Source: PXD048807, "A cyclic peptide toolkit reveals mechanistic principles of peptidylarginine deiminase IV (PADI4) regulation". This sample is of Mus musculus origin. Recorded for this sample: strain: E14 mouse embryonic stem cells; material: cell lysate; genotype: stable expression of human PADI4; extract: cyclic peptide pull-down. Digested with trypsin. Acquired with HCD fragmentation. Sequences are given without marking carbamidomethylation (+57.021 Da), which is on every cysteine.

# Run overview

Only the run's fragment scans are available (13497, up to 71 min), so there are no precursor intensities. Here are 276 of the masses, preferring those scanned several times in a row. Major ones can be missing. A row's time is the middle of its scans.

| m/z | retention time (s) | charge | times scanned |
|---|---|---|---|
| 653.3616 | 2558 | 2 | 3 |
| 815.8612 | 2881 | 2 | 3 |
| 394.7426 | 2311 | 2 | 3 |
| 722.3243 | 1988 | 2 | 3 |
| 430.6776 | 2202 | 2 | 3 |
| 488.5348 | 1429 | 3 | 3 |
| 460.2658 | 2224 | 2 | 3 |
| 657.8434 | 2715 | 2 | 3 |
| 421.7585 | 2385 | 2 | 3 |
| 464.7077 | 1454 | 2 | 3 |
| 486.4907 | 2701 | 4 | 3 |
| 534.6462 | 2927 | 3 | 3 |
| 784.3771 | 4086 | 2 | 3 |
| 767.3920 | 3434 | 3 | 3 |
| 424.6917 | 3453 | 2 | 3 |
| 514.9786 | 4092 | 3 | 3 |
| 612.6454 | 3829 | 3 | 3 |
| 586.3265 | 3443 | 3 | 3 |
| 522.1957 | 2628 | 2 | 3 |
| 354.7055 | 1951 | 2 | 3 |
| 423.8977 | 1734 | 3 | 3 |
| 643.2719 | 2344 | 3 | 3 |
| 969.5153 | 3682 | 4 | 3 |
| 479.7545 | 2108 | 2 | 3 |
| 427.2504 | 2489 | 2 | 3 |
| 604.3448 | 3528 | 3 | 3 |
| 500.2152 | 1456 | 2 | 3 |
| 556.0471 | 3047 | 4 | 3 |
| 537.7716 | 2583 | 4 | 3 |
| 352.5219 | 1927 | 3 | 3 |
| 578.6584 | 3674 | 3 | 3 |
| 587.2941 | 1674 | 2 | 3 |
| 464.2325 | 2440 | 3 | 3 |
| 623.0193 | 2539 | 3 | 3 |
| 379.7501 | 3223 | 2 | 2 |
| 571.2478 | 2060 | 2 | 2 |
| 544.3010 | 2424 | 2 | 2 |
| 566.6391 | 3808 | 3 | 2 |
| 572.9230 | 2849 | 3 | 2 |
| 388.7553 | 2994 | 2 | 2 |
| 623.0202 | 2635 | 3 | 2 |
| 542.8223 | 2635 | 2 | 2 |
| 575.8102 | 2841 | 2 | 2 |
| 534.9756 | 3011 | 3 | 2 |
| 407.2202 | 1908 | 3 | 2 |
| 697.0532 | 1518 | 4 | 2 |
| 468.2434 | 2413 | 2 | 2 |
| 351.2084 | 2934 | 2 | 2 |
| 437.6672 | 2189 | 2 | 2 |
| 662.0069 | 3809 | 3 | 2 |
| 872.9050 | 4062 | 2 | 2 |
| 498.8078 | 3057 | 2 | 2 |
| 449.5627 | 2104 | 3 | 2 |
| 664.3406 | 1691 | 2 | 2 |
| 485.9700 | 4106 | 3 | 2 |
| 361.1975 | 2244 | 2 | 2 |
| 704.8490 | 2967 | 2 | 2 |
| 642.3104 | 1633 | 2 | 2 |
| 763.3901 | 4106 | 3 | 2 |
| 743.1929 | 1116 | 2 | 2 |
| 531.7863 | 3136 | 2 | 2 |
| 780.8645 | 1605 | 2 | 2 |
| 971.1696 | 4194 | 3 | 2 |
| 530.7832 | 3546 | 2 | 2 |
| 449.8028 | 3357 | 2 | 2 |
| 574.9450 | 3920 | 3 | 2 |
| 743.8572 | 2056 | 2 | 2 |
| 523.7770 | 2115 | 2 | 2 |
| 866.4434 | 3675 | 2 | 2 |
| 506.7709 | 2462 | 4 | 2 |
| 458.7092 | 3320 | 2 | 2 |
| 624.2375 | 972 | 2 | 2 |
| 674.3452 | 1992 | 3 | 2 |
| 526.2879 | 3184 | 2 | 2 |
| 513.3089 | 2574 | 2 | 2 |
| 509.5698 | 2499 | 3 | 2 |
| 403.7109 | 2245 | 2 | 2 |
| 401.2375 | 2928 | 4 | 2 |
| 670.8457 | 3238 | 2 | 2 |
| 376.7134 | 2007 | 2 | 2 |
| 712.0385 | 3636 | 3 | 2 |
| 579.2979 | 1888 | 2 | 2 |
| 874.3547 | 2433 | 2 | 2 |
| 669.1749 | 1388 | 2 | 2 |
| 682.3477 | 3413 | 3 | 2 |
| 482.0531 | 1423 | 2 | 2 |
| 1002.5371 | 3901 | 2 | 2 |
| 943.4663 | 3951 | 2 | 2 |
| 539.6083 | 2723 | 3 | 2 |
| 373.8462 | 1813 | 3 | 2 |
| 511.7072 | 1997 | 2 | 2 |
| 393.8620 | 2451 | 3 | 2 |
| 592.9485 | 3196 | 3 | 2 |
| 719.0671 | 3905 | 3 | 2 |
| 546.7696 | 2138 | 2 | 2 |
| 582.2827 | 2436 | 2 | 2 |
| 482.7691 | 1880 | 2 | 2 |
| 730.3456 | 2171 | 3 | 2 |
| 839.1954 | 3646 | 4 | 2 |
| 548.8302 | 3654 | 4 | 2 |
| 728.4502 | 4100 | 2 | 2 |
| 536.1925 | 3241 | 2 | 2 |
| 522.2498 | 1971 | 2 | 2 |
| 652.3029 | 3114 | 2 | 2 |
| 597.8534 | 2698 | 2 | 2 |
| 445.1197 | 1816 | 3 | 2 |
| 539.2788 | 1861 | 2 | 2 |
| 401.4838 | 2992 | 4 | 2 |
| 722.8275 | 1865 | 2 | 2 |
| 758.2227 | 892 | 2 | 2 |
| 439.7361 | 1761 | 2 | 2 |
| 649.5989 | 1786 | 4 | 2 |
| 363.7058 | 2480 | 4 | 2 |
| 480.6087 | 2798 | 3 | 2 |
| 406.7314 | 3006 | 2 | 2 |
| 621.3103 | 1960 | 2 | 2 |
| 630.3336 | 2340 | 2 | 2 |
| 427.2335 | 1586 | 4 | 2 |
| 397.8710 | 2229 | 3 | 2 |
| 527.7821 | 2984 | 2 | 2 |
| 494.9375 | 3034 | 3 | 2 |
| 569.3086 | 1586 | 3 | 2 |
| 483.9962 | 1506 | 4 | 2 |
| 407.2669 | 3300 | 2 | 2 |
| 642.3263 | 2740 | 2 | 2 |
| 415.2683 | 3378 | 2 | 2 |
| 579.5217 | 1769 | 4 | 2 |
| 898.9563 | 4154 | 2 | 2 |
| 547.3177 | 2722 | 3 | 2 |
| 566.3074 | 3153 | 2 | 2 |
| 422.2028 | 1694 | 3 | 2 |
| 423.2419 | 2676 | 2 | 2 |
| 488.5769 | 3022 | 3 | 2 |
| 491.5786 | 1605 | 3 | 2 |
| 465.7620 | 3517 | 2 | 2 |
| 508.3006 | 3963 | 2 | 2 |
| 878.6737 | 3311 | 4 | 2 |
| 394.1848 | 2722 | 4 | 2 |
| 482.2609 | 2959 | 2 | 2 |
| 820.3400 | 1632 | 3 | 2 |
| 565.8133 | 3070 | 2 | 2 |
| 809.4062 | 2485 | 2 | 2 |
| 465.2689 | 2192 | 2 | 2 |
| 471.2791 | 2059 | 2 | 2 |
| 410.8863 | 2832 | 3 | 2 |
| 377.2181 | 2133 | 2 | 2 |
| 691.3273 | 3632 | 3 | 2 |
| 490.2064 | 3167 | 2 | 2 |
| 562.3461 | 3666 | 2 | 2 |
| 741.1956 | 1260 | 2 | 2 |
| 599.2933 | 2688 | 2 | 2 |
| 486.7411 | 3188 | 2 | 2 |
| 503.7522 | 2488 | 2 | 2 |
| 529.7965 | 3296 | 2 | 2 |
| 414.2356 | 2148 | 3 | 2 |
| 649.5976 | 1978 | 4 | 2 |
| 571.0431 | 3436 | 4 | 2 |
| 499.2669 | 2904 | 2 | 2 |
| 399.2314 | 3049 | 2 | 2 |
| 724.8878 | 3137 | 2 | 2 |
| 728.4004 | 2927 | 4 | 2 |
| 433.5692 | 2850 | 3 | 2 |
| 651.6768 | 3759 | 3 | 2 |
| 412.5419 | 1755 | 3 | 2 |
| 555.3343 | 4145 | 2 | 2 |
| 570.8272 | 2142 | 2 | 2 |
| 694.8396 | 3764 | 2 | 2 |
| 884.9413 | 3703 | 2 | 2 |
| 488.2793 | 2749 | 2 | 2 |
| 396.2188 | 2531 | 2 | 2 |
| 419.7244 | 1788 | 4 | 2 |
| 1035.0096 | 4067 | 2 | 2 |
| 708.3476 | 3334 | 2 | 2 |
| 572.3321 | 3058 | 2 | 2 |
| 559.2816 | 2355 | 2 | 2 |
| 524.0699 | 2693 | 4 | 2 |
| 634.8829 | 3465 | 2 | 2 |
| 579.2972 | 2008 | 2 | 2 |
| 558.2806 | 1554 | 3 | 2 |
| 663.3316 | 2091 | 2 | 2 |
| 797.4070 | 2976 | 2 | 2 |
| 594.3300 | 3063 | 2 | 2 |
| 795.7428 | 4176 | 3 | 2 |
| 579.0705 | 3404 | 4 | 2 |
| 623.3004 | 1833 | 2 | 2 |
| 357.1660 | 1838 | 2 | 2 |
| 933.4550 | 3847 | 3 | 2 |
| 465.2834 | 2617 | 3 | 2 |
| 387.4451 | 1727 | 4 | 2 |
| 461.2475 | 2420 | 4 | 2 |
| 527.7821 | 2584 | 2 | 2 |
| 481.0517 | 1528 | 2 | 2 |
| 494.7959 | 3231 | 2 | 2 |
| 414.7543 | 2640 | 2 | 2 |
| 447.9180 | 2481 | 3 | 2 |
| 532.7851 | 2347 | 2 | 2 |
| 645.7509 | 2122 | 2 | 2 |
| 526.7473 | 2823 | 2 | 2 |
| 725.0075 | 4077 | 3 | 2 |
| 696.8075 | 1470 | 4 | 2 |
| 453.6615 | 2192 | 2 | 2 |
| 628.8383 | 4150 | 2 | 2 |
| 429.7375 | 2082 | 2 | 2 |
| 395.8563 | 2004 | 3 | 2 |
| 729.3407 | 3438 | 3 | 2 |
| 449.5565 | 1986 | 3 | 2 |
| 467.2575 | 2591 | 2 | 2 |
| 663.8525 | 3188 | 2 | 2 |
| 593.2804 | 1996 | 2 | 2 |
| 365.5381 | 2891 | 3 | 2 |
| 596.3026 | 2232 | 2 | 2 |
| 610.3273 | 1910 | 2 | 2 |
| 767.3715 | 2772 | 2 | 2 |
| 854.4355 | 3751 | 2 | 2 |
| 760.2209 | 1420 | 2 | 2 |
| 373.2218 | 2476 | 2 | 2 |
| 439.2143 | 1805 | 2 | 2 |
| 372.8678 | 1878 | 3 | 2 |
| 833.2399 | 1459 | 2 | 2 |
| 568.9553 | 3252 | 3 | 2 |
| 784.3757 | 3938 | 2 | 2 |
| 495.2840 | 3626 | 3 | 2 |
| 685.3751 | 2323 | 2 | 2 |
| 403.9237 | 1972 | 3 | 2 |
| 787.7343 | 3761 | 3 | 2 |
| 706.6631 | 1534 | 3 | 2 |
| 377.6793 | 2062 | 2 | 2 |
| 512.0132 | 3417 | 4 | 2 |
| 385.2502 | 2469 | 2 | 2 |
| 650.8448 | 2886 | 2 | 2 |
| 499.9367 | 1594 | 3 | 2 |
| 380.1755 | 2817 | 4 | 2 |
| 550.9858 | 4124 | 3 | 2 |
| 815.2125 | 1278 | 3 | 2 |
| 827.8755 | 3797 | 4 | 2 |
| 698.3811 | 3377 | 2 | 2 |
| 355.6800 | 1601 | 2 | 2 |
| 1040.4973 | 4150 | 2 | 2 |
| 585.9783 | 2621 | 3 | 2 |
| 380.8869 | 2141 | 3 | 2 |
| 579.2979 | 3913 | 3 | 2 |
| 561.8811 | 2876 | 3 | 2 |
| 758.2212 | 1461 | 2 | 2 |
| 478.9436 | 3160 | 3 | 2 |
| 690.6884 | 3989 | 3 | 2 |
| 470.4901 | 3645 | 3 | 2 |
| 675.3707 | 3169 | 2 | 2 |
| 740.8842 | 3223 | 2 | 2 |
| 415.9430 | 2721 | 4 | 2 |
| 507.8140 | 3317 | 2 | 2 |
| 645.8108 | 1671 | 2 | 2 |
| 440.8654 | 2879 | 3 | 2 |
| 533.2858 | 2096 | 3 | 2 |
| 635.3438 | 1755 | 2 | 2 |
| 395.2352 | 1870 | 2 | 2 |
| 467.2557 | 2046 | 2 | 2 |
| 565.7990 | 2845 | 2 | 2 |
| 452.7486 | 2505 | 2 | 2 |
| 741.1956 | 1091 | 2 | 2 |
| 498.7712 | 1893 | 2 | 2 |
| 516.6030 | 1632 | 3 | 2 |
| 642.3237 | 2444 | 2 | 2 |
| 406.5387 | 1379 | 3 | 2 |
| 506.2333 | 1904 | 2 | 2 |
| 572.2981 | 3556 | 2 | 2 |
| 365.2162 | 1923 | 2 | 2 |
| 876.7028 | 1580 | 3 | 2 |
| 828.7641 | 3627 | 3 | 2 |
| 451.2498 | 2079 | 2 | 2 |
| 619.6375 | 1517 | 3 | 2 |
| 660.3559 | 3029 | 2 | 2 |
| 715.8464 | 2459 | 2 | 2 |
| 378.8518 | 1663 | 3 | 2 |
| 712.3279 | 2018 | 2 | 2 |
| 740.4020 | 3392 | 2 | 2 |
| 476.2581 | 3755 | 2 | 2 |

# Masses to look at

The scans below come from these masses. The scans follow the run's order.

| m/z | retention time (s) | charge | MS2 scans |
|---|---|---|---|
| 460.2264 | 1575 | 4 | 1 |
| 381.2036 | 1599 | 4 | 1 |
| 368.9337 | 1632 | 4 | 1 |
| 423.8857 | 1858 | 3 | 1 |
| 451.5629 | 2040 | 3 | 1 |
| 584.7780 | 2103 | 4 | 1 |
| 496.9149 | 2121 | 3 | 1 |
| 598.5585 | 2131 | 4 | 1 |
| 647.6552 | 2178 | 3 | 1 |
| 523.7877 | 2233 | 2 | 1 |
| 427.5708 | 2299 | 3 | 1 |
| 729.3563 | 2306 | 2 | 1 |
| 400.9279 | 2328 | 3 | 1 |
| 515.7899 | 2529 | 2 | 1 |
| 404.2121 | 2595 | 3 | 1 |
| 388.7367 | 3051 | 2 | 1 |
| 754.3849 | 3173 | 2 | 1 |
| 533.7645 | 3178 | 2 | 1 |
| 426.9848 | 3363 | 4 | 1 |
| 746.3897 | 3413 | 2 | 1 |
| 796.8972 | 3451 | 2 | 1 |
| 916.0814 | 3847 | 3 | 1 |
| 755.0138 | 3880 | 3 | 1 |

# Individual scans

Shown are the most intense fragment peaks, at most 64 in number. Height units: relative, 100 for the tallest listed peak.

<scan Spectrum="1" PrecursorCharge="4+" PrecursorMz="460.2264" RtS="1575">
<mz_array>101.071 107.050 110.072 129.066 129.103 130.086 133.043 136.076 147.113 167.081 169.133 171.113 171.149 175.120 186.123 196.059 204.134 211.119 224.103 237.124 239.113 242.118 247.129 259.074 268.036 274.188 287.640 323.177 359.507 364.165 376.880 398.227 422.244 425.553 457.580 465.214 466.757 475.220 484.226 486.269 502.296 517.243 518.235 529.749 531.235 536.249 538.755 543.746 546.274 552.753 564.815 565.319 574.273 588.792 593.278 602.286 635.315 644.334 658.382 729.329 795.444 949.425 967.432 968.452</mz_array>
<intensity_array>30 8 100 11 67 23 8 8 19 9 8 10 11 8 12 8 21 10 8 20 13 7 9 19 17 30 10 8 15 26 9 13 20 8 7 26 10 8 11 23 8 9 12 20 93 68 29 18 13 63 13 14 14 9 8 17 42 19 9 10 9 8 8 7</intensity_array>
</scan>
Marked peaks: 101.071 (immonium Q), 110.072 (immonium H), 129.103 (y1-H2O+), 130.086 (y1-NH3+), 133.043 (immonium C(cam)), 147.113 (y1+), 171.113 (internal VA), 186.123 (y2-H2O+), 204.134 (y2+), 211.119 (internal TH-CO), 224.103 (y4-H2O++), 239.113 (internal TH), 364.165 (y3+), 465.214 (y4+), 475.220 (b8-H2O++), 484.226 (b8++), 518.235 (y5-H2O+), 531.235 (b4+), 536.249 (y5+), 543.746 (b9-H2O++), 546.274 (y10-H2O++), 552.753 (b9++), 574.273 (internal PTHTH), 593.278 (b10-H2O++), 602.286 (b10++), 635.315 (y6+), 729.329 (b6+), 949.425 (b8-H2O+), 967.432 (b8+)
Ranking: {"MRQDPTHTHVVATCGK": "99%"}

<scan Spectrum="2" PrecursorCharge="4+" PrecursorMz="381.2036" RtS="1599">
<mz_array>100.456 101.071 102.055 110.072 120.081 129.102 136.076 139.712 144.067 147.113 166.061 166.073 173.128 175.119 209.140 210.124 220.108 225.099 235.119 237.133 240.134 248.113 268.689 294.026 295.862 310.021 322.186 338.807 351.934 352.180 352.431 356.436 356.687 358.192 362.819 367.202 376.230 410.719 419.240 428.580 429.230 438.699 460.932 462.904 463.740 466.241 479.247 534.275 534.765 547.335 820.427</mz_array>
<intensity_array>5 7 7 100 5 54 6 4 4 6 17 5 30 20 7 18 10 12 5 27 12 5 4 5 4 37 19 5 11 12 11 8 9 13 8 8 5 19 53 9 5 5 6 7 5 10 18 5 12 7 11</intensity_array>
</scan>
Marked peaks: 101.071 (immonium Q), 102.055 (immonium E), 110.072 (immonium H), 120.081 (immonium F), 175.119 (y1+), 209.140 (a2+), 210.124 (y3++), 225.099 (internal HS), 237.133 (b2+), 322.186 (y2+), 356.436 (y12++++), 356.687 (y12++++ M+1), 358.192 (y6-H2O++), 367.202 (y6++), 410.719 (y7++), 419.240 (y3+), 429.230 (y11+++), 466.241 (internal HSLQ), 479.247 (y8++), 534.275 (y9-H2O++), 534.765 (y9-NH3++), 547.335 (y4+), 820.427 (y7+)
Ranking: {"VHSLQHSGEKPFR": "99%"}

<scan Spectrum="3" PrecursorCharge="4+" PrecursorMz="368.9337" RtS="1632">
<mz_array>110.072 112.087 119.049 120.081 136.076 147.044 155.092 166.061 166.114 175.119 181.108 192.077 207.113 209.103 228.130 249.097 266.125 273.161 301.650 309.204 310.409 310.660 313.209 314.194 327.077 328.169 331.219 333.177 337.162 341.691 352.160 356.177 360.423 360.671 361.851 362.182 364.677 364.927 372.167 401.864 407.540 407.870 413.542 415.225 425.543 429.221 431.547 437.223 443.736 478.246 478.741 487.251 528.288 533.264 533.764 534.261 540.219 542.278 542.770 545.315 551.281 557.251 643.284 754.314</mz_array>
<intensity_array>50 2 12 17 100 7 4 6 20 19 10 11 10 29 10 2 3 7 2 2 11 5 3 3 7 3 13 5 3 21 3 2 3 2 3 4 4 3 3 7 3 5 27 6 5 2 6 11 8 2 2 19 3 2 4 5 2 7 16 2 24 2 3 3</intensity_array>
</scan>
Marked peaks: 110.072 (immonium H), 112.087 (immonium R-NH3), 120.081 (immonium F), 136.076 (immonium Y), 166.114 (y2++), 175.119 (y1+), 181.108 (internal AH-CO), 207.113 (a2+), 209.103 (internal AH), 228.130 (y5+++), 266.125 (internal HQ), 273.161 (y4++), 310.409 (y10++++), 310.660 (y10++++ M+1), 313.209 (y2-H2O+), 314.194 (y2-NH3+), 328.169 (y11++++), 331.219 (y2+), 333.177 (y5-NH3++), 337.162 (internal AHQ), 341.691 (y5++), 352.160 (internal HVD), 364.677 (p-NH3++++), 364.927 (p-NH3++++ M+1), 372.167 (b3+), 413.542 (y10+++), 415.225 (y6++), 429.221 (y3-NH3+), 437.223 (y11+++), 443.736 (y7++), 478.246 (y8-H2O++), 478.741 (y8-NH3++), 487.251 (y8++), 528.288 (y4-NH3+), 542.278 (y9-H2O++), 542.770 (y9-NH3++), 545.315 (y4+), 551.281 (y9++)
Ranking: {"YAHQSGFHVDRR": "99%"}

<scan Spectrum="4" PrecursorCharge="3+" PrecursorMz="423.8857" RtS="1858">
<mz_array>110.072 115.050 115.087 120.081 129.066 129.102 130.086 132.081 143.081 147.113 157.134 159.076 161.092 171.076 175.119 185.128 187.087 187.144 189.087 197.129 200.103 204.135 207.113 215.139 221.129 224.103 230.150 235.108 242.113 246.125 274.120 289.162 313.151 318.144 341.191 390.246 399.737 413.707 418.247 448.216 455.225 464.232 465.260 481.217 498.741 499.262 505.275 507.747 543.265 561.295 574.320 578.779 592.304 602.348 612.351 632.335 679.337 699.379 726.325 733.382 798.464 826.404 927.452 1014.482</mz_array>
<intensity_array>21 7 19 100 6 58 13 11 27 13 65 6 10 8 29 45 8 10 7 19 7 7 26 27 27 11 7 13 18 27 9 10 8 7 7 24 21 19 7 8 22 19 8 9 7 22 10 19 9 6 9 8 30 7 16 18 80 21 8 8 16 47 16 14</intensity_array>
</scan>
Marked peaks: 115.087 (internal AA-CO), 120.081 (immonium F), 143.081 (internal AA), 157.134 (a2+), 159.076 (internal AS), 161.092 (internal ST-CO), 171.076 (internal ST-H2O), 175.119 (y1+), 185.128 (b2+), 189.087 (internal ST), 207.113 (internal FS-CO), 235.108 (internal FS), 390.246 (y3+), 413.707 (y7++), 455.225 (y8-H2O++), 464.232 (y8++), 498.741 (y9-H2O++), 505.275 (y4+), 507.747 (y9++), 543.265 (y10++), 578.779 (y11++), 592.304 (y5+), 679.337 (y6+), 826.404 (y7+), 927.452 (y8+), 1014.482 (y9+)
Ranking: {"IAASTFSSDSKR": "99%"}

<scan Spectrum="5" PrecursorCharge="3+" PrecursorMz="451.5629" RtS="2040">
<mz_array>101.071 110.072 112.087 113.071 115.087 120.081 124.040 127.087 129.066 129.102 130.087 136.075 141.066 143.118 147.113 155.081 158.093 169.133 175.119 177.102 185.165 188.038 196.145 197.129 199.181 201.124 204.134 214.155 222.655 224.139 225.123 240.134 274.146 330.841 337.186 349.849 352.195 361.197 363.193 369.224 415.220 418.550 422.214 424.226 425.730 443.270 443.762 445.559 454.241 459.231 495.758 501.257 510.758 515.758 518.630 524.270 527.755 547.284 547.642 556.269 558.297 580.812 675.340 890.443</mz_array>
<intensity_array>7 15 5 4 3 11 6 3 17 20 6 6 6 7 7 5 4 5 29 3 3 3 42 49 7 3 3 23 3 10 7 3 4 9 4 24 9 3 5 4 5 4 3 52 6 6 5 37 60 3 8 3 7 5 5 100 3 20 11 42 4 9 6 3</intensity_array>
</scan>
Marked peaks: 101.071 (a1+), 112.087 (immonium R-NH3), 120.081 (immonium F), 158.093 (y1-NH3+), 175.119 (y1+), 214.155 (a2+), 224.139 (b2-H2O+), 225.123 (b2-NH3+), 274.146 (y5++), 352.195 (y6++), 361.197 (internal GFR), 425.730 (y7++), 445.559 (p-H2O+++), 454.241 (y8++), 495.758 (y9-CH4SO++), 524.270 (y10-CH4SO++), 527.755 (y9++), 547.284 (y5+), 556.269 (y10++), 890.443 (y8-NH3+)
Ranking: {"QIGM[Oxidation]GFRPSSTR": "99%"}

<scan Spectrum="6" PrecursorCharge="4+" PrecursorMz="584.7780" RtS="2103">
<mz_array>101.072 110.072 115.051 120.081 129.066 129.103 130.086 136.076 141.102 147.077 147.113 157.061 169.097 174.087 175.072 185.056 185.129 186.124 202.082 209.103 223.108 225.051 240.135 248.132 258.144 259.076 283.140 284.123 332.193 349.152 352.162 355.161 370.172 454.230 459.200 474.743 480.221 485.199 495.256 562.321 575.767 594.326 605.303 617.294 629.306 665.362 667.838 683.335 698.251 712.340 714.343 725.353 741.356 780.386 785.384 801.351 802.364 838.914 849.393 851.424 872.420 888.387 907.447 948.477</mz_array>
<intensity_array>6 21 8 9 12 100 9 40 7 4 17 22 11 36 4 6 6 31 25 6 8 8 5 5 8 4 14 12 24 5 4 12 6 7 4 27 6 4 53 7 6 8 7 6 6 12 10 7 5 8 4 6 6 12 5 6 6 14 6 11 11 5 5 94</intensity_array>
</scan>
Marked peaks: 101.072 (immonium Q), 110.072 (immonium H), 115.051 (internal GG), 129.103 (y1-H2O+), 130.086 (y1-NH3+), 136.076 (immonium Y), 141.102 (internal PA-CO), 147.077 (internal SS-CO), 147.113 (y1+), 157.061 (internal SS-H2O), 169.097 (internal PA), 174.087 (a2+), 175.072 (internal SS), 185.056 (b2-NH3+), 186.124 (internal GK), 202.082 (b2+), 209.103 (internal AH), 248.132 (y4++), 258.144 (y2-NH3+), 284.123 (internal PAD), 332.193 (y3+), 349.152 (internal YGQ), 355.161 (internal PADA), 454.230 (internal PADAV), 459.200 (internal SYAH), 474.743 (y9++), 495.256 (y4+), 594.326 (y5+), 605.303 (y18+++), 617.294 (internal PADAVY), 665.362 (y6+), 667.838 (y13++), 683.335 (y20+++), 712.340 (y21+++), 725.353 (y14++), 741.356 (y22+++), 780.386 (y7+), 838.914 (y17++), 851.424 (y8+), 907.447 (y18++), 948.477 (y9+)
Ranking: {"NSSYAHGGLDSNGKPADAVYGQK": "99%"}

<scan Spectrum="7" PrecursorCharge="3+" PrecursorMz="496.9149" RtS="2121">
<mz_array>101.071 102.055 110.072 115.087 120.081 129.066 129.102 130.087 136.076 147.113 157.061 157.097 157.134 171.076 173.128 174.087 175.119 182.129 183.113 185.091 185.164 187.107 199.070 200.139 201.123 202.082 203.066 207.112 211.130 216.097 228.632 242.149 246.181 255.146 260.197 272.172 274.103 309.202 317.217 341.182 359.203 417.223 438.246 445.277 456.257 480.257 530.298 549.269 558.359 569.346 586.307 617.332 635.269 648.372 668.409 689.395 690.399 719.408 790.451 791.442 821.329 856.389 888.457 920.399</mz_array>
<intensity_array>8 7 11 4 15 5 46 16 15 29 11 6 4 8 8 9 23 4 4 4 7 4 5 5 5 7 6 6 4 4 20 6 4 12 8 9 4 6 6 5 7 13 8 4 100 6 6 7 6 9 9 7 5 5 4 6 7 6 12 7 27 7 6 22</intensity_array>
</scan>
Marked peaks: 101.071 (immonium Q), 175.119 (y1+), 182.129 (b2-H2O+), 183.113 (b2-NH3+), 200.139 (b2+), 228.632 (y4++), 255.146 (y2-NH3+), 272.172 (y2+), 359.203 (y3+), 438.246 (y4-H2O+), 456.257 (y4+), 569.346 (y5+), 635.269 (b5+), 668.409 (y6+), 821.329 (b7+), 920.399 (b8+)
Ranking: {"KAQM[Oxidation]CADVLPSPR": "99%"}

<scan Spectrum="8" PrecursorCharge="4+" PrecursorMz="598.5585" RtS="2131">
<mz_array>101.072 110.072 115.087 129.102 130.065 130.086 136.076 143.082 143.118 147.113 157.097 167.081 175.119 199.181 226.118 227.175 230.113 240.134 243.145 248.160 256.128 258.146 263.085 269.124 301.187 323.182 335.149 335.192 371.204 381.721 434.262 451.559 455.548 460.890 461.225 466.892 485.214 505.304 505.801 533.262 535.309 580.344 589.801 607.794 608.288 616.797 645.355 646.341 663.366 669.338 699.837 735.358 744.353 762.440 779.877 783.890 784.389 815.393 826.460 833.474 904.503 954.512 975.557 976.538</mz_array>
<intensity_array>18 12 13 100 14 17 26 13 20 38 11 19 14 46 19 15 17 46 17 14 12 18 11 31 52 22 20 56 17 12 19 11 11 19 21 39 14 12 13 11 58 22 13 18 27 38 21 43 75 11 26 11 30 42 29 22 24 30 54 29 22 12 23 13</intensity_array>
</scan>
Marked peaks: 101.072 (immonium Q), 115.087 (internal AA-CO), 129.102 (y1-H2O+), 130.086 (y1-NH3+), 136.076 (immonium Y), 143.082 (internal AA), 147.113 (y1+), 230.113 (internal QT), 240.134 (b2-H2O+), 248.160 (y2+), 256.128 (internal PSA), 258.146 (b2+), 269.124 (internal PGN), 323.182 (y6-H2O++), 335.192 (y3+), 381.721 (y7++), 434.262 (y4+), 535.309 (y5+), 607.794 (b11-H2O++), 608.288 (b11-NH3++), 616.797 (b11++), 645.355 (y6-H2O+), 646.341 (y6-NH3+), 663.366 (y6+), 699.837 (b13-H2O++), 735.358 (b14-H2O++), 744.353 (b14++), 762.440 (y7+), 779.877 (b15++), 815.393 (b16++), 833.474 (y8+), 904.503 (y9+), 975.557 (y10+)
Ranking: {"EKTGQEYKPGNPSAAAVQTVSTK": "99%"}

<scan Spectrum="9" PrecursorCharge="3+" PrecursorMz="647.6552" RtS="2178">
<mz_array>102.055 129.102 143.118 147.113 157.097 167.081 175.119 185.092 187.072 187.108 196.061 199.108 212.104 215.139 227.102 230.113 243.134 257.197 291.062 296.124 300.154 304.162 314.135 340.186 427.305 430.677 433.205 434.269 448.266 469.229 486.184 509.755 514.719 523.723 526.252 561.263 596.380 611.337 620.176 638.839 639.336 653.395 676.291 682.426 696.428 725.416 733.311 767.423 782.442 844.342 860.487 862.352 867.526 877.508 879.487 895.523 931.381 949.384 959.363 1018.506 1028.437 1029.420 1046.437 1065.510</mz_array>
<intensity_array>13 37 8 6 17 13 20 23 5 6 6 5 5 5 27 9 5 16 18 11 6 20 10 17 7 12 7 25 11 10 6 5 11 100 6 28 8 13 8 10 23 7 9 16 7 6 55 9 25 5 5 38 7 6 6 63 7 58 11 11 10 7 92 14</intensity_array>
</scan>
Marked peaks: 102.055 (immonium E), 129.102 (b2++), 157.097 (internal PS-CO), 167.081 (internal PS-H2O), 175.119 (y1+), 185.092 (internal PS), 187.072 (internal EG), 199.108 (internal PE-CO), 215.139 (internal EI-CO), 227.102 (internal PE), 243.134 (internal EI), 257.197 (b2+), 296.124 (internal PSE-H2O), 300.154 (internal IEG), 304.162 (y2+), 314.135 (internal PSE), 340.186 (internal PEI), 433.205 (y3+), 448.266 (b8++), 469.229 (internal PEIE), 486.184 (internal PSEGD), 514.719 (y9-H2O++), 523.723 (y9++), 526.252 (internal PEIEG), 561.263 (y4+), 596.380 (b5+), 639.336 (internal PEIEGL), 676.291 (y5+), 725.416 (b6+), 733.311 (y6+), 782.442 (b7+), 844.342 (y7-H2O+), 862.352 (y7+), 867.526 (a8+), 877.508 (b8-H2O+), 895.523 (b8+), 931.381 (y8-H2O+), 949.384 (y8+), 1028.437 (y9-H2O+), 1029.420 (y9-NH3+), 1046.437 (y9+)
Ranking: {"KKPEIEGLPSEGDQEER": "99%"}

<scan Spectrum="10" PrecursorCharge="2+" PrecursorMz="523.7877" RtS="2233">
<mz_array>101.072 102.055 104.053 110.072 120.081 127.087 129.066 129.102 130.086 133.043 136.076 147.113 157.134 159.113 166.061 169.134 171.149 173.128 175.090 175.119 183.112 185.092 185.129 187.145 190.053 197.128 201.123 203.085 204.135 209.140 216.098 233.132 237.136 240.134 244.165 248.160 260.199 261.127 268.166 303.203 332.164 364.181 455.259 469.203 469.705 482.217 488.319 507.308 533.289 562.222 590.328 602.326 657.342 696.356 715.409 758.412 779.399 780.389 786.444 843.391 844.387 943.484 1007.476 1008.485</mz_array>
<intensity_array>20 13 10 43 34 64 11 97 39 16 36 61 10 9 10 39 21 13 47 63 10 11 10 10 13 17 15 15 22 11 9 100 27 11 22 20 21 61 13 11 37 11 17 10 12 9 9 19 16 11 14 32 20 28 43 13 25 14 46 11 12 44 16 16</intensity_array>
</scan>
Marked peaks: 101.072 (immonium Q), 104.053 (immonium M), 129.102 (y1-H2O+), 130.086 (y1-NH3+), 147.113 (y1+), 197.128 (b2-CH4SO+), 204.135 (y2+), 233.132 (a2+), 261.127 (b2+), 268.166 (b3-CH4SO+), 303.203 (y3+), 332.164 (b3+), 602.326 (y6+), 715.409 (y7+), 786.444 (y8+)
Ranking: {"M[Oxidation]LALGNQVGK": "99%"}

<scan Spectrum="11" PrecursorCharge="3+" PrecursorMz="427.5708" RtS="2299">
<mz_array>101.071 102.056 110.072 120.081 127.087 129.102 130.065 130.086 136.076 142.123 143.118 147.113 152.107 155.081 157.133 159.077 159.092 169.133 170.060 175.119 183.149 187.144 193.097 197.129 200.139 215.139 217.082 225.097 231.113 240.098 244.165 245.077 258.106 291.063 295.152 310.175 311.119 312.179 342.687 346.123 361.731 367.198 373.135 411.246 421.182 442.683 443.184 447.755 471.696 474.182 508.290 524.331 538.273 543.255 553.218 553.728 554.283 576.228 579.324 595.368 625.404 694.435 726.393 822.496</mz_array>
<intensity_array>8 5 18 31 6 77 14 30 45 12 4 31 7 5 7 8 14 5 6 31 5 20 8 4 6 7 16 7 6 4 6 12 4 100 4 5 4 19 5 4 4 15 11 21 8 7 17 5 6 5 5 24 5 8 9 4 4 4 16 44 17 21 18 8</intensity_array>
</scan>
Marked peaks: 101.071 (immonium Q), 102.056 (immonium E), 110.072 (immonium H), 175.119 (y1+), 187.144 (a2+), 197.129 (b2-H2O+), 215.139 (b2+), 295.152 (y2-NH3+), 312.179 (y2+), 346.123 (internal TDE), 373.135 (internal DEQ), 411.246 (y3+), 474.182 (internal TDEQ), 524.331 (y4+), 595.368 (y5+), 694.435 (y6+), 822.496 (y7+)
Ranking: {"LTDEQVALVHR": "99%"}

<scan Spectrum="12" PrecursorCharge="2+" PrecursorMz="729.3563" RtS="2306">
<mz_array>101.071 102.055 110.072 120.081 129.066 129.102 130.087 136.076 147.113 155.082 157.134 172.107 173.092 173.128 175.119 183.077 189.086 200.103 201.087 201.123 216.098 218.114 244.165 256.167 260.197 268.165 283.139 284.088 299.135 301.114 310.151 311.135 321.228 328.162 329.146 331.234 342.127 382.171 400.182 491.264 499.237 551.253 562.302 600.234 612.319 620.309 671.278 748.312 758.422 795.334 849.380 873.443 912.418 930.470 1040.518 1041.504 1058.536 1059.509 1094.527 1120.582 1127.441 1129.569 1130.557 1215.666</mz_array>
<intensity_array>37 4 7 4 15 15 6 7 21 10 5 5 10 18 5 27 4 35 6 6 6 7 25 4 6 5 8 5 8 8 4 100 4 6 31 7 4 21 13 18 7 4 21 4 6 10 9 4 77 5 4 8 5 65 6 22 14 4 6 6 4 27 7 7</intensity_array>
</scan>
Marked peaks: 101.071 (immonium Q), 102.055 (a1+), 129.102 (y1-H2O+), 130.087 (y1-NH3+), 147.113 (y1+), 172.107 (internal AQ-CO), 173.092 (a2+), 183.077 (b2-H2O+), 200.103 (internal AQ), 201.087 (b2+), 260.197 (y2+), 268.165 (internal PVA), 301.114 (internal QGD), 311.135 (b3-H2O+), 328.162 (internal QAQ), 329.146 (b3+), 331.234 (y3+), 382.171 (b4-H2O+), 400.182 (b4+), 491.264 (y4+), 499.237 (internal PVACA), 562.302 (y5+), 612.319 (internal PVACAI), 620.309 (y12-H2O++), 758.422 (y7+), 873.443 (y8+), 930.470 (y9+), 1040.518 (y10-H2O+), 1041.504 (y10-NH3+), 1058.536 (y10+), 1129.569 (y11+)
Ranking: {"EAQAQGDPVACAIK": "99%"}

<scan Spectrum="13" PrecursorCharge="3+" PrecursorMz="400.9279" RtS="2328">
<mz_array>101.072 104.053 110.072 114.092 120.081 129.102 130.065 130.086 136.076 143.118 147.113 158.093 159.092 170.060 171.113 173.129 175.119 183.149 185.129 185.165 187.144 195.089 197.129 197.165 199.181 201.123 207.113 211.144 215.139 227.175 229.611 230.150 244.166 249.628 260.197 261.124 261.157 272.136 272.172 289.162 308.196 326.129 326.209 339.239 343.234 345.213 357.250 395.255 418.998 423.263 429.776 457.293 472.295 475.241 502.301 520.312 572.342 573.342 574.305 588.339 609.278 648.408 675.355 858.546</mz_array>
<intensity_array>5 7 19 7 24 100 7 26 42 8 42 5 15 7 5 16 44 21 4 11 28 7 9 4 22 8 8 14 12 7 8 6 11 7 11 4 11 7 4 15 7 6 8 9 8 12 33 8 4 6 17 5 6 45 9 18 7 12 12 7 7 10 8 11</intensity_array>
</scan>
Marked peaks: 129.102 (y1-H2O+), 130.086 (y1-NH3+), 136.076 (immonium Y), 147.113 (y1+), 230.150 (b2+), 260.197 (y2+), 326.209 (b3-NH3+), 339.239 (y3-H2O+), 343.234 (b3+), 357.250 (y3+), 395.255 (p-NH3+++), 423.263 (b4-NH3+), 429.776 (y7++), 502.301 (y4-H2O+), 520.312 (y4+), 648.408 (y5+), 858.546 (y7+)
Ranking: {"KTIPIKYPLK": "99%"}

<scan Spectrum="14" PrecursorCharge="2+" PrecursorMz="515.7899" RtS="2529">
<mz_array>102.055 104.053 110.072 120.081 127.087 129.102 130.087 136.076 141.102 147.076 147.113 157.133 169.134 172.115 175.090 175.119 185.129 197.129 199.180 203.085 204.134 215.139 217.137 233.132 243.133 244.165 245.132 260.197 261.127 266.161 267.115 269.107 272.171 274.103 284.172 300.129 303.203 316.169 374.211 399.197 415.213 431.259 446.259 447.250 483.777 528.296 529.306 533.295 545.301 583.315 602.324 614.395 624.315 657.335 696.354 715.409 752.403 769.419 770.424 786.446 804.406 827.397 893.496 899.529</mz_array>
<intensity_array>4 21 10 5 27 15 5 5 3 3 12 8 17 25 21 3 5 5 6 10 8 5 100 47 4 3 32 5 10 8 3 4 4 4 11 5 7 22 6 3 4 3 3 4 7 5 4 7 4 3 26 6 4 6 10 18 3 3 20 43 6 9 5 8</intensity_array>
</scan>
Compared with scan 10, the neutral mass is about 16.00 Da lighter. The peaks in common include that scan's y1+, y2+, y3+, y6+, y7+ and y8+. Moved by the same mass: that scan's b2+ to 245.132, b3+ to 316.169.
Marked peaks: 104.053 (immonium M), 129.102 (y1-H2O+), 130.087 (y1-NH3+), 147.113 (y1+), 157.133 (internal LA-CO), 185.129 (internal LA), 204.134 (y2+), 217.137 (a2+), 245.132 (b2+), 300.129 (internal GNQ), 303.203 (y3+), 316.169 (b3+), 399.197 (internal GNQV), 431.259 (y4+), 545.301 (y5+), 602.324 (y6+), 715.409 (y7+), 769.419 (y8-NH3+), 786.446 (y8+), 899.529 (y9+)
Ranking: {"MLALGNQVGK": "99%"}

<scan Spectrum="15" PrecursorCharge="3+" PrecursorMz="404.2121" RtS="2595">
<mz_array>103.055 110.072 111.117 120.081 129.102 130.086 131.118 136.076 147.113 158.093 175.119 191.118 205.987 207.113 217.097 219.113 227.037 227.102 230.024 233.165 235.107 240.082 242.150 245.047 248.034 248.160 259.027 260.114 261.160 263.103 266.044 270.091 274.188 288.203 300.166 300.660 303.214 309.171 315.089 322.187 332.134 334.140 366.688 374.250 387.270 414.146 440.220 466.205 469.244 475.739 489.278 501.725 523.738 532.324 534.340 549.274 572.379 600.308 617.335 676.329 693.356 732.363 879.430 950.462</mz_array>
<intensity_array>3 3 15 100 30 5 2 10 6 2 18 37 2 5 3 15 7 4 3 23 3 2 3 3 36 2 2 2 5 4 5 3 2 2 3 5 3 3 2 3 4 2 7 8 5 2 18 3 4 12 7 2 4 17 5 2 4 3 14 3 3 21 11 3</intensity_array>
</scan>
Marked peaks: 120.081 (immonium F), 158.093 (y1-NH3+), 175.119 (y1+), 191.118 (internal FA-CO), 219.113 (internal FA), 233.165 (a2+), 235.107 (internal FD-CO), 261.160 (b2+), 263.103 (internal FD), 300.166 (y5-H2O++), 300.660 (y5-NH3++), 303.214 (y2+), 309.171 (y5++), 334.140 (internal AFD), 366.688 (y6++), 374.250 (y3+), 440.220 (y7++), 475.739 (y8++), 489.278 (y4+), 549.274 (y9++), 600.308 (y5-NH3+), 617.335 (y5+), 732.363 (y6+), 879.430 (y7+), 950.462 (y8+)
Ranking: {"IFAFDQDAKR": "99%"}

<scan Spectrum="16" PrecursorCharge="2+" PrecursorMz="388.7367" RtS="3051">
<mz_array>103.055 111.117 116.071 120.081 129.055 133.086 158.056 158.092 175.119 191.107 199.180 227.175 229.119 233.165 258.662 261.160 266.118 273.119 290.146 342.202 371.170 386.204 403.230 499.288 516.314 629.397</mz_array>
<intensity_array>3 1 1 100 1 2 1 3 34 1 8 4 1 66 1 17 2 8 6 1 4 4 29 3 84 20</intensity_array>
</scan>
Marked peaks: none made
Ranking: unknown

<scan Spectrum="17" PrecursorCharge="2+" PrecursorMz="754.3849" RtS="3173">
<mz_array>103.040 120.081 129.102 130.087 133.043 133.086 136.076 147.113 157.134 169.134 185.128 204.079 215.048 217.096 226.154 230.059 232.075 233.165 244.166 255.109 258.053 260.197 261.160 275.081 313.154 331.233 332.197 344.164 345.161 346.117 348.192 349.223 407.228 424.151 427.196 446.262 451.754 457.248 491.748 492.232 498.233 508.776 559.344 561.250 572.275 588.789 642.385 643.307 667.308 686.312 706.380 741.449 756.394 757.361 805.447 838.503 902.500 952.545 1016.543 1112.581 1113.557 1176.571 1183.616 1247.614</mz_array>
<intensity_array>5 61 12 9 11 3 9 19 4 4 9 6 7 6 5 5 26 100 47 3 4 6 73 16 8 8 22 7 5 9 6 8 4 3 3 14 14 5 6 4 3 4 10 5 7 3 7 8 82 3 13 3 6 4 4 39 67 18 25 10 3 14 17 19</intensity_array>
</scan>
Marked peaks: 120.081 (immonium F), 129.102 (y1-H2O+), 130.087 (y1-NH3+), 133.043 (immonium C(cam)), 147.113 (y1+), 157.134 (internal LA-CO), 185.128 (internal LA), 204.079 (internal AC-CO), 232.075 (internal AC), 233.165 (a2+), 260.197 (y2+), 261.160 (b2+), 275.081 (internal CN), 331.233 (y3+), 332.197 (b3+), 344.164 (internal PVM[Oxidation]), 345.161 (internal LAC), 346.117 (internal ACN), 446.262 (y4+), 451.754 (y8++), 457.248 (internal PVM[Oxidation]I), 492.232 (b4+), 508.776 (y9++), 559.344 (y5+), 572.275 (internal PVM[Oxidation]ID), 588.789 (y10++), 642.385 (y6-CH4SO+), 643.307 (internal PVM[Oxidation]IDA), 706.380 (y6+), 741.449 (y7-CH4SO+), 805.447 (y7+), 838.503 (y8-CH4SO+), 902.500 (y8+), 952.545 (y9-CH4SO+), 1016.543 (y9+), 1112.581 (y10-CH4SO+), 1176.571 (y10+), 1183.616 (y11-CH4SO+), 1247.614 (y11+)
Ranking: {"FLACNPVM[Oxidation]IDAIK": "99%"}

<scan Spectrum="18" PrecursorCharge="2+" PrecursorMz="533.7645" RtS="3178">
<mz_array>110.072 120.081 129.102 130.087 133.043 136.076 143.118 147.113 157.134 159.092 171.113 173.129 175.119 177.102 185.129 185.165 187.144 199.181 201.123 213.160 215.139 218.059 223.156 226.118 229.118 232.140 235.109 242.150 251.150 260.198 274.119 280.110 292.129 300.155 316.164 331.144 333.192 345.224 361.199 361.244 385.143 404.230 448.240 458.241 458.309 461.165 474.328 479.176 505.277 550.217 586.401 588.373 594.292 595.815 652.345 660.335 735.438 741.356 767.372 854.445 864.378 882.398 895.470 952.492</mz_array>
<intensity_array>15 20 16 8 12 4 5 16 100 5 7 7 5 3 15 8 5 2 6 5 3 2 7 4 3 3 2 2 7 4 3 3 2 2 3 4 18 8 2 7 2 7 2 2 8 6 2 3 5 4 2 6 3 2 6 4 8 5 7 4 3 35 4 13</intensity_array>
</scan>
Marked peaks: 120.081 (immonium F), 129.102 (y1-H2O+), 130.087 (y1-NH3+), 147.113 (y1+), 157.134 (a2+), 159.092 (immonium W), 185.129 (b2+), 201.123 (internal ID-CO), 229.118 (internal ID), 300.155 (b3+), 316.164 (y2-NH3+), 333.192 (y2+), 404.230 (y3+), 479.176 (internal DDFT), 505.277 (y4+), 652.345 (y5+), 767.372 (y6+), 882.398 (y7+)
Ranking: {"AIDDFTAWK": "99%"}

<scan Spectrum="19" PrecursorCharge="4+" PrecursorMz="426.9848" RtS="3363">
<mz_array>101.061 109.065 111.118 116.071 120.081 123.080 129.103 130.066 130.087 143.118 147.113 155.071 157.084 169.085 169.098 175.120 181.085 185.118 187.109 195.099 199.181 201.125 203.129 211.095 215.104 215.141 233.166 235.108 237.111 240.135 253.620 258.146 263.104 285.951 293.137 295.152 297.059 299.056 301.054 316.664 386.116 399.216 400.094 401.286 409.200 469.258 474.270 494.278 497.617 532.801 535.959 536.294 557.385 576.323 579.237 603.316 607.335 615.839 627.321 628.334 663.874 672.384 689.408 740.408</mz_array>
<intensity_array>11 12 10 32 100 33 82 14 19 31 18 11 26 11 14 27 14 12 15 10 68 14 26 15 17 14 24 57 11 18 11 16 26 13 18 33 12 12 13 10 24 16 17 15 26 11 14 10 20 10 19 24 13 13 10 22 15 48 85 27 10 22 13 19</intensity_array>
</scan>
Marked peaks: 120.081 (immonium F), 129.103 (y1-H2O+), 130.087 (y1-NH3+), 147.113 (y1+), 187.109 (a2+), 215.104 (b2+), 258.146 (y2-NH3+), 474.270 (y4+), 497.617 (y12+++), 535.959 (y13+++), 536.294 (y13+++ M+1), 603.316 (y5+), 607.335 (b10-H2O++), 615.839 (y10++), 663.874 (y11-NH3++), 672.384 (y11++)
Ranking: {"VDFLKEIEKEAQQK": "99%"}

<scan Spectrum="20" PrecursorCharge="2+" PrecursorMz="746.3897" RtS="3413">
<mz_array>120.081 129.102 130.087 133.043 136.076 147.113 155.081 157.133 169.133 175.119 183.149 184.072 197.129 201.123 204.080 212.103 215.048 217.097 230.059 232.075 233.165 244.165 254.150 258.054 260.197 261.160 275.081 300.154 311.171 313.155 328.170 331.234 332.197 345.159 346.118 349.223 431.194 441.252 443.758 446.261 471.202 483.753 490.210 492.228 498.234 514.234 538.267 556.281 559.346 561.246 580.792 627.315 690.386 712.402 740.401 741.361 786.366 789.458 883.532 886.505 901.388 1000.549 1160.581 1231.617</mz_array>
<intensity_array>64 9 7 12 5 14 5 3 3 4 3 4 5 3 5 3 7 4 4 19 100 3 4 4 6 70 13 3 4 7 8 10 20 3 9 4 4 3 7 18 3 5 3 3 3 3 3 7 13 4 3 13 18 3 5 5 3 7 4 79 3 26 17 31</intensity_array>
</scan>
Against scan 17, this peptide measures about 15.99 Da lighter. Recurring here: that scan's b2+, b3+, b4+, y1+, y2+, y3+, y4+ and y5+. Moved by the same mass, divided by the ion's charge: that scan's y6+ to 690.386, y7+ to 789.458, y8+ to 886.505, y8++ to 443.758, y9+ to 1000.549.
Marked peaks: 120.081 (immonium F), 129.102 (y1-H2O+), 130.087 (y1-NH3+), 133.043 (immonium C(cam)), 147.113 (y1+), 169.133 (internal PV-CO), 197.129 (internal PV), 204.080 (internal AC-CO), 212.103 (internal NP), 232.075 (internal AC), 233.165 (a2+), 260.197 (y2+), 261.160 (b2+), 275.081 (internal CN), 300.154 (internal IDA), 311.171 (internal NPV), 328.170 (internal PVM), 331.234 (y3+), 332.197 (b3+), 345.159 (internal LAC), 346.118 (internal ACN), 431.194 (internal MIDA), 441.252 (internal PVMI), 443.758 (y8++), 446.261 (y4+), 471.202 (internal CNPV), 492.228 (b4+), 556.281 (internal PVMID), 559.346 (y5+), 580.792 (y10++), 627.315 (internal PVMIDA), 690.386 (y6+), 789.458 (y7+), 886.505 (y8+), 1000.549 (y9+), 1160.581 (y10+), 1231.617 (y11+)
Ranking: {"FLACNPVMIDAIK": "99%"}

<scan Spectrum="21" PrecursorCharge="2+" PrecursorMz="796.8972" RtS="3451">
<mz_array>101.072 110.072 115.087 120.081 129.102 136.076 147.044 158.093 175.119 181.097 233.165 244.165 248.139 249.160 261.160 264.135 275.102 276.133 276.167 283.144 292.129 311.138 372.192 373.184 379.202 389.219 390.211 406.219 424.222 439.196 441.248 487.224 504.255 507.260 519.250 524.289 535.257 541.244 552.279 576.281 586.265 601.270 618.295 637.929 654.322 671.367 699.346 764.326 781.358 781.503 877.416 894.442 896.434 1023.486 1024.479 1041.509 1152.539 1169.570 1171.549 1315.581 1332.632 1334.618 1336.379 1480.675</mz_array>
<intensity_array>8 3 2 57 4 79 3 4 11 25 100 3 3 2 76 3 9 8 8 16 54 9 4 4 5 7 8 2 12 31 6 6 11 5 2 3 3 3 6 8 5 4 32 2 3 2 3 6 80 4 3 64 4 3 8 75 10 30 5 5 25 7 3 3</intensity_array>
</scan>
Marked peaks: 101.072 (immonium Q), 120.081 (immonium F), 136.076 (immonium Y), 158.093 (y1-NH3+), 175.119 (y1+), 233.165 (a2+), 248.139 (internal QF-CO), 261.160 (b2+), 264.135 (internal YQ-CO), 276.133 (internal QF), 276.167 (y2+), 283.144 (internal FY-CO), 292.129 (internal YQ), 311.138 (internal FY), 373.184 (y3-NH3+), 389.219 (internal QFL), 390.211 (y3+), 424.222 (b3+), 439.196 (internal FYQ), 487.224 (y4-NH3+), 504.255 (y4+), 524.289 (a4+), 535.257 (b4-NH3+), 552.279 (b4+), 576.281 (y9-H2O++), 586.265 (internal FYQF), 601.270 (y5-NH3+), 618.295 (y5+), 699.346 (b5+), 764.326 (y6-NH3+), 781.358 (y6+), 877.416 (y7-NH3+), 894.442 (y7+), 1024.479 (y8-NH3+), 1041.509 (y8+), 1152.539 (y9-NH3+), 1169.570 (y9+), 1332.632 (y10+)
Ranking: {"IFYQFLYNNNTR": "99%"}

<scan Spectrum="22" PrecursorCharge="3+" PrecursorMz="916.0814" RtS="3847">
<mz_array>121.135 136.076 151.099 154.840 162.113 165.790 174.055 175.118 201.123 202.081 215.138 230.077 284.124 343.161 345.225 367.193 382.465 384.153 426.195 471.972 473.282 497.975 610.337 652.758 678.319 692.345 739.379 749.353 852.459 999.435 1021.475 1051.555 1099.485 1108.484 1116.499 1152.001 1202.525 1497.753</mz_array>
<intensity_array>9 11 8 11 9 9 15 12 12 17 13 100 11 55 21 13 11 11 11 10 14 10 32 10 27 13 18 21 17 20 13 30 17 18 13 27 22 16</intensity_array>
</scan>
Marked peaks: 175.118 (y1+), 202.081 (a2+), 215.138 (internal IT), 230.077 (b2+), 343.161 (b3+), 345.225 (y3+), 426.195 (b4-H2O+), 473.282 (y4+), 610.337 (y5+), 692.345 (y12++), 739.379 (y6+), 749.353 (y13++), 852.459 (y7+), 1051.555 (y9+), 1116.499 (y18++), 1152.001 (y19++), 1202.525 (y20++)
Ranking: {"NDITAW[Dioxidation]QECVNNSMAQLEHQAVR": "80%", "NDITAWQECVNNSM[Dioxidation]AQLEHQAVR": "5%", "anything else": "15%"}

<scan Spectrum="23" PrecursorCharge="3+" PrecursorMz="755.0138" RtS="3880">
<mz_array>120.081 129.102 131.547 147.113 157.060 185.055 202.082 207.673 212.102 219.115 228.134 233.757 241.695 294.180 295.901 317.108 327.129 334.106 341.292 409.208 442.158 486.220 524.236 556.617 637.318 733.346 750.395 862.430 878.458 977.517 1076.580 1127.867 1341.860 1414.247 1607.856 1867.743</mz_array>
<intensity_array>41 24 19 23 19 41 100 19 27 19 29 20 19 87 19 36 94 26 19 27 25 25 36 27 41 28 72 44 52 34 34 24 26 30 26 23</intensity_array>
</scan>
Marked peaks: 120.081 (immonium F), 129.102 (y1-H2O+), 147.113 (y1+), 185.055 (b2-NH3+), 202.082 (b2+), 212.102 (internal PN), 228.134 (internal VQ), 294.180 (y2+), 317.108 (b3+), 327.129 (internal DPN), 334.106 (internal GEM[Oxidation]), 409.208 (y3+), 442.158 (internal DPND), 524.236 (y4+), 637.318 (y5+), 750.395 (y6+), 878.458 (y7+), 977.517 (y8+), 1076.580 (y9+)
Ranking: {"NSDPNDPNGEM[Oxidation]VVQLLDDFK": "99%"}

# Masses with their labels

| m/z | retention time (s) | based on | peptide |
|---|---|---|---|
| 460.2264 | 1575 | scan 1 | MRQDPTHTHVVATCGK |
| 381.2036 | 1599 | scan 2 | VHSLQHSGEKPFR |
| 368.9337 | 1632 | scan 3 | YAHQSGFHVDRR |
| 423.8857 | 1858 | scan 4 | IAASTFSSDSKR |
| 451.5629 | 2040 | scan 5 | QIGM[Oxidation]GFRPSSTR |
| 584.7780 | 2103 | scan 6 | NSSYAHGGLDSNGKPADAVYGQK |
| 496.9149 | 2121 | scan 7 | KAQM[Oxidation]CADVLPSPR |
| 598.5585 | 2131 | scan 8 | EKTGQEYKPGNPSAAAVQTVSTK |
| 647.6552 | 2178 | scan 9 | KKPEIEGLPSEGDQEER |
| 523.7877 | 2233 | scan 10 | M[Oxidation]LALGNQVGK |
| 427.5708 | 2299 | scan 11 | LTDEQVALVHR |
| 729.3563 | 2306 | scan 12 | EAQAQGDPVACAIK |
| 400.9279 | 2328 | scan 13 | KTIPIKYPLK |
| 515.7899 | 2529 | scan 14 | MLALGNQVGK |
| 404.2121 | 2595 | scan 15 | IFAFDQDAKR |
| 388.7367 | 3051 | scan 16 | no label |
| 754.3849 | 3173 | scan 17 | FLACNPVM[Oxidation]IDAIK |
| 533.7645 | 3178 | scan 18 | AIDDFTAWK |
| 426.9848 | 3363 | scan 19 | VDFLKEIEKEAQQK |
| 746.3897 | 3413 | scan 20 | FLACNPVMIDAIK |
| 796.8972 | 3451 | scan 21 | IFYQFLYNNNTR |
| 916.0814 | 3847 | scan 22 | NDITAW[Dioxidation]QECVNNSMAQLEHQAVR (site uncertain) |
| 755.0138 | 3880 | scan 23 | NSDPNDPNGEM[Oxidation]VVQLLDDFK |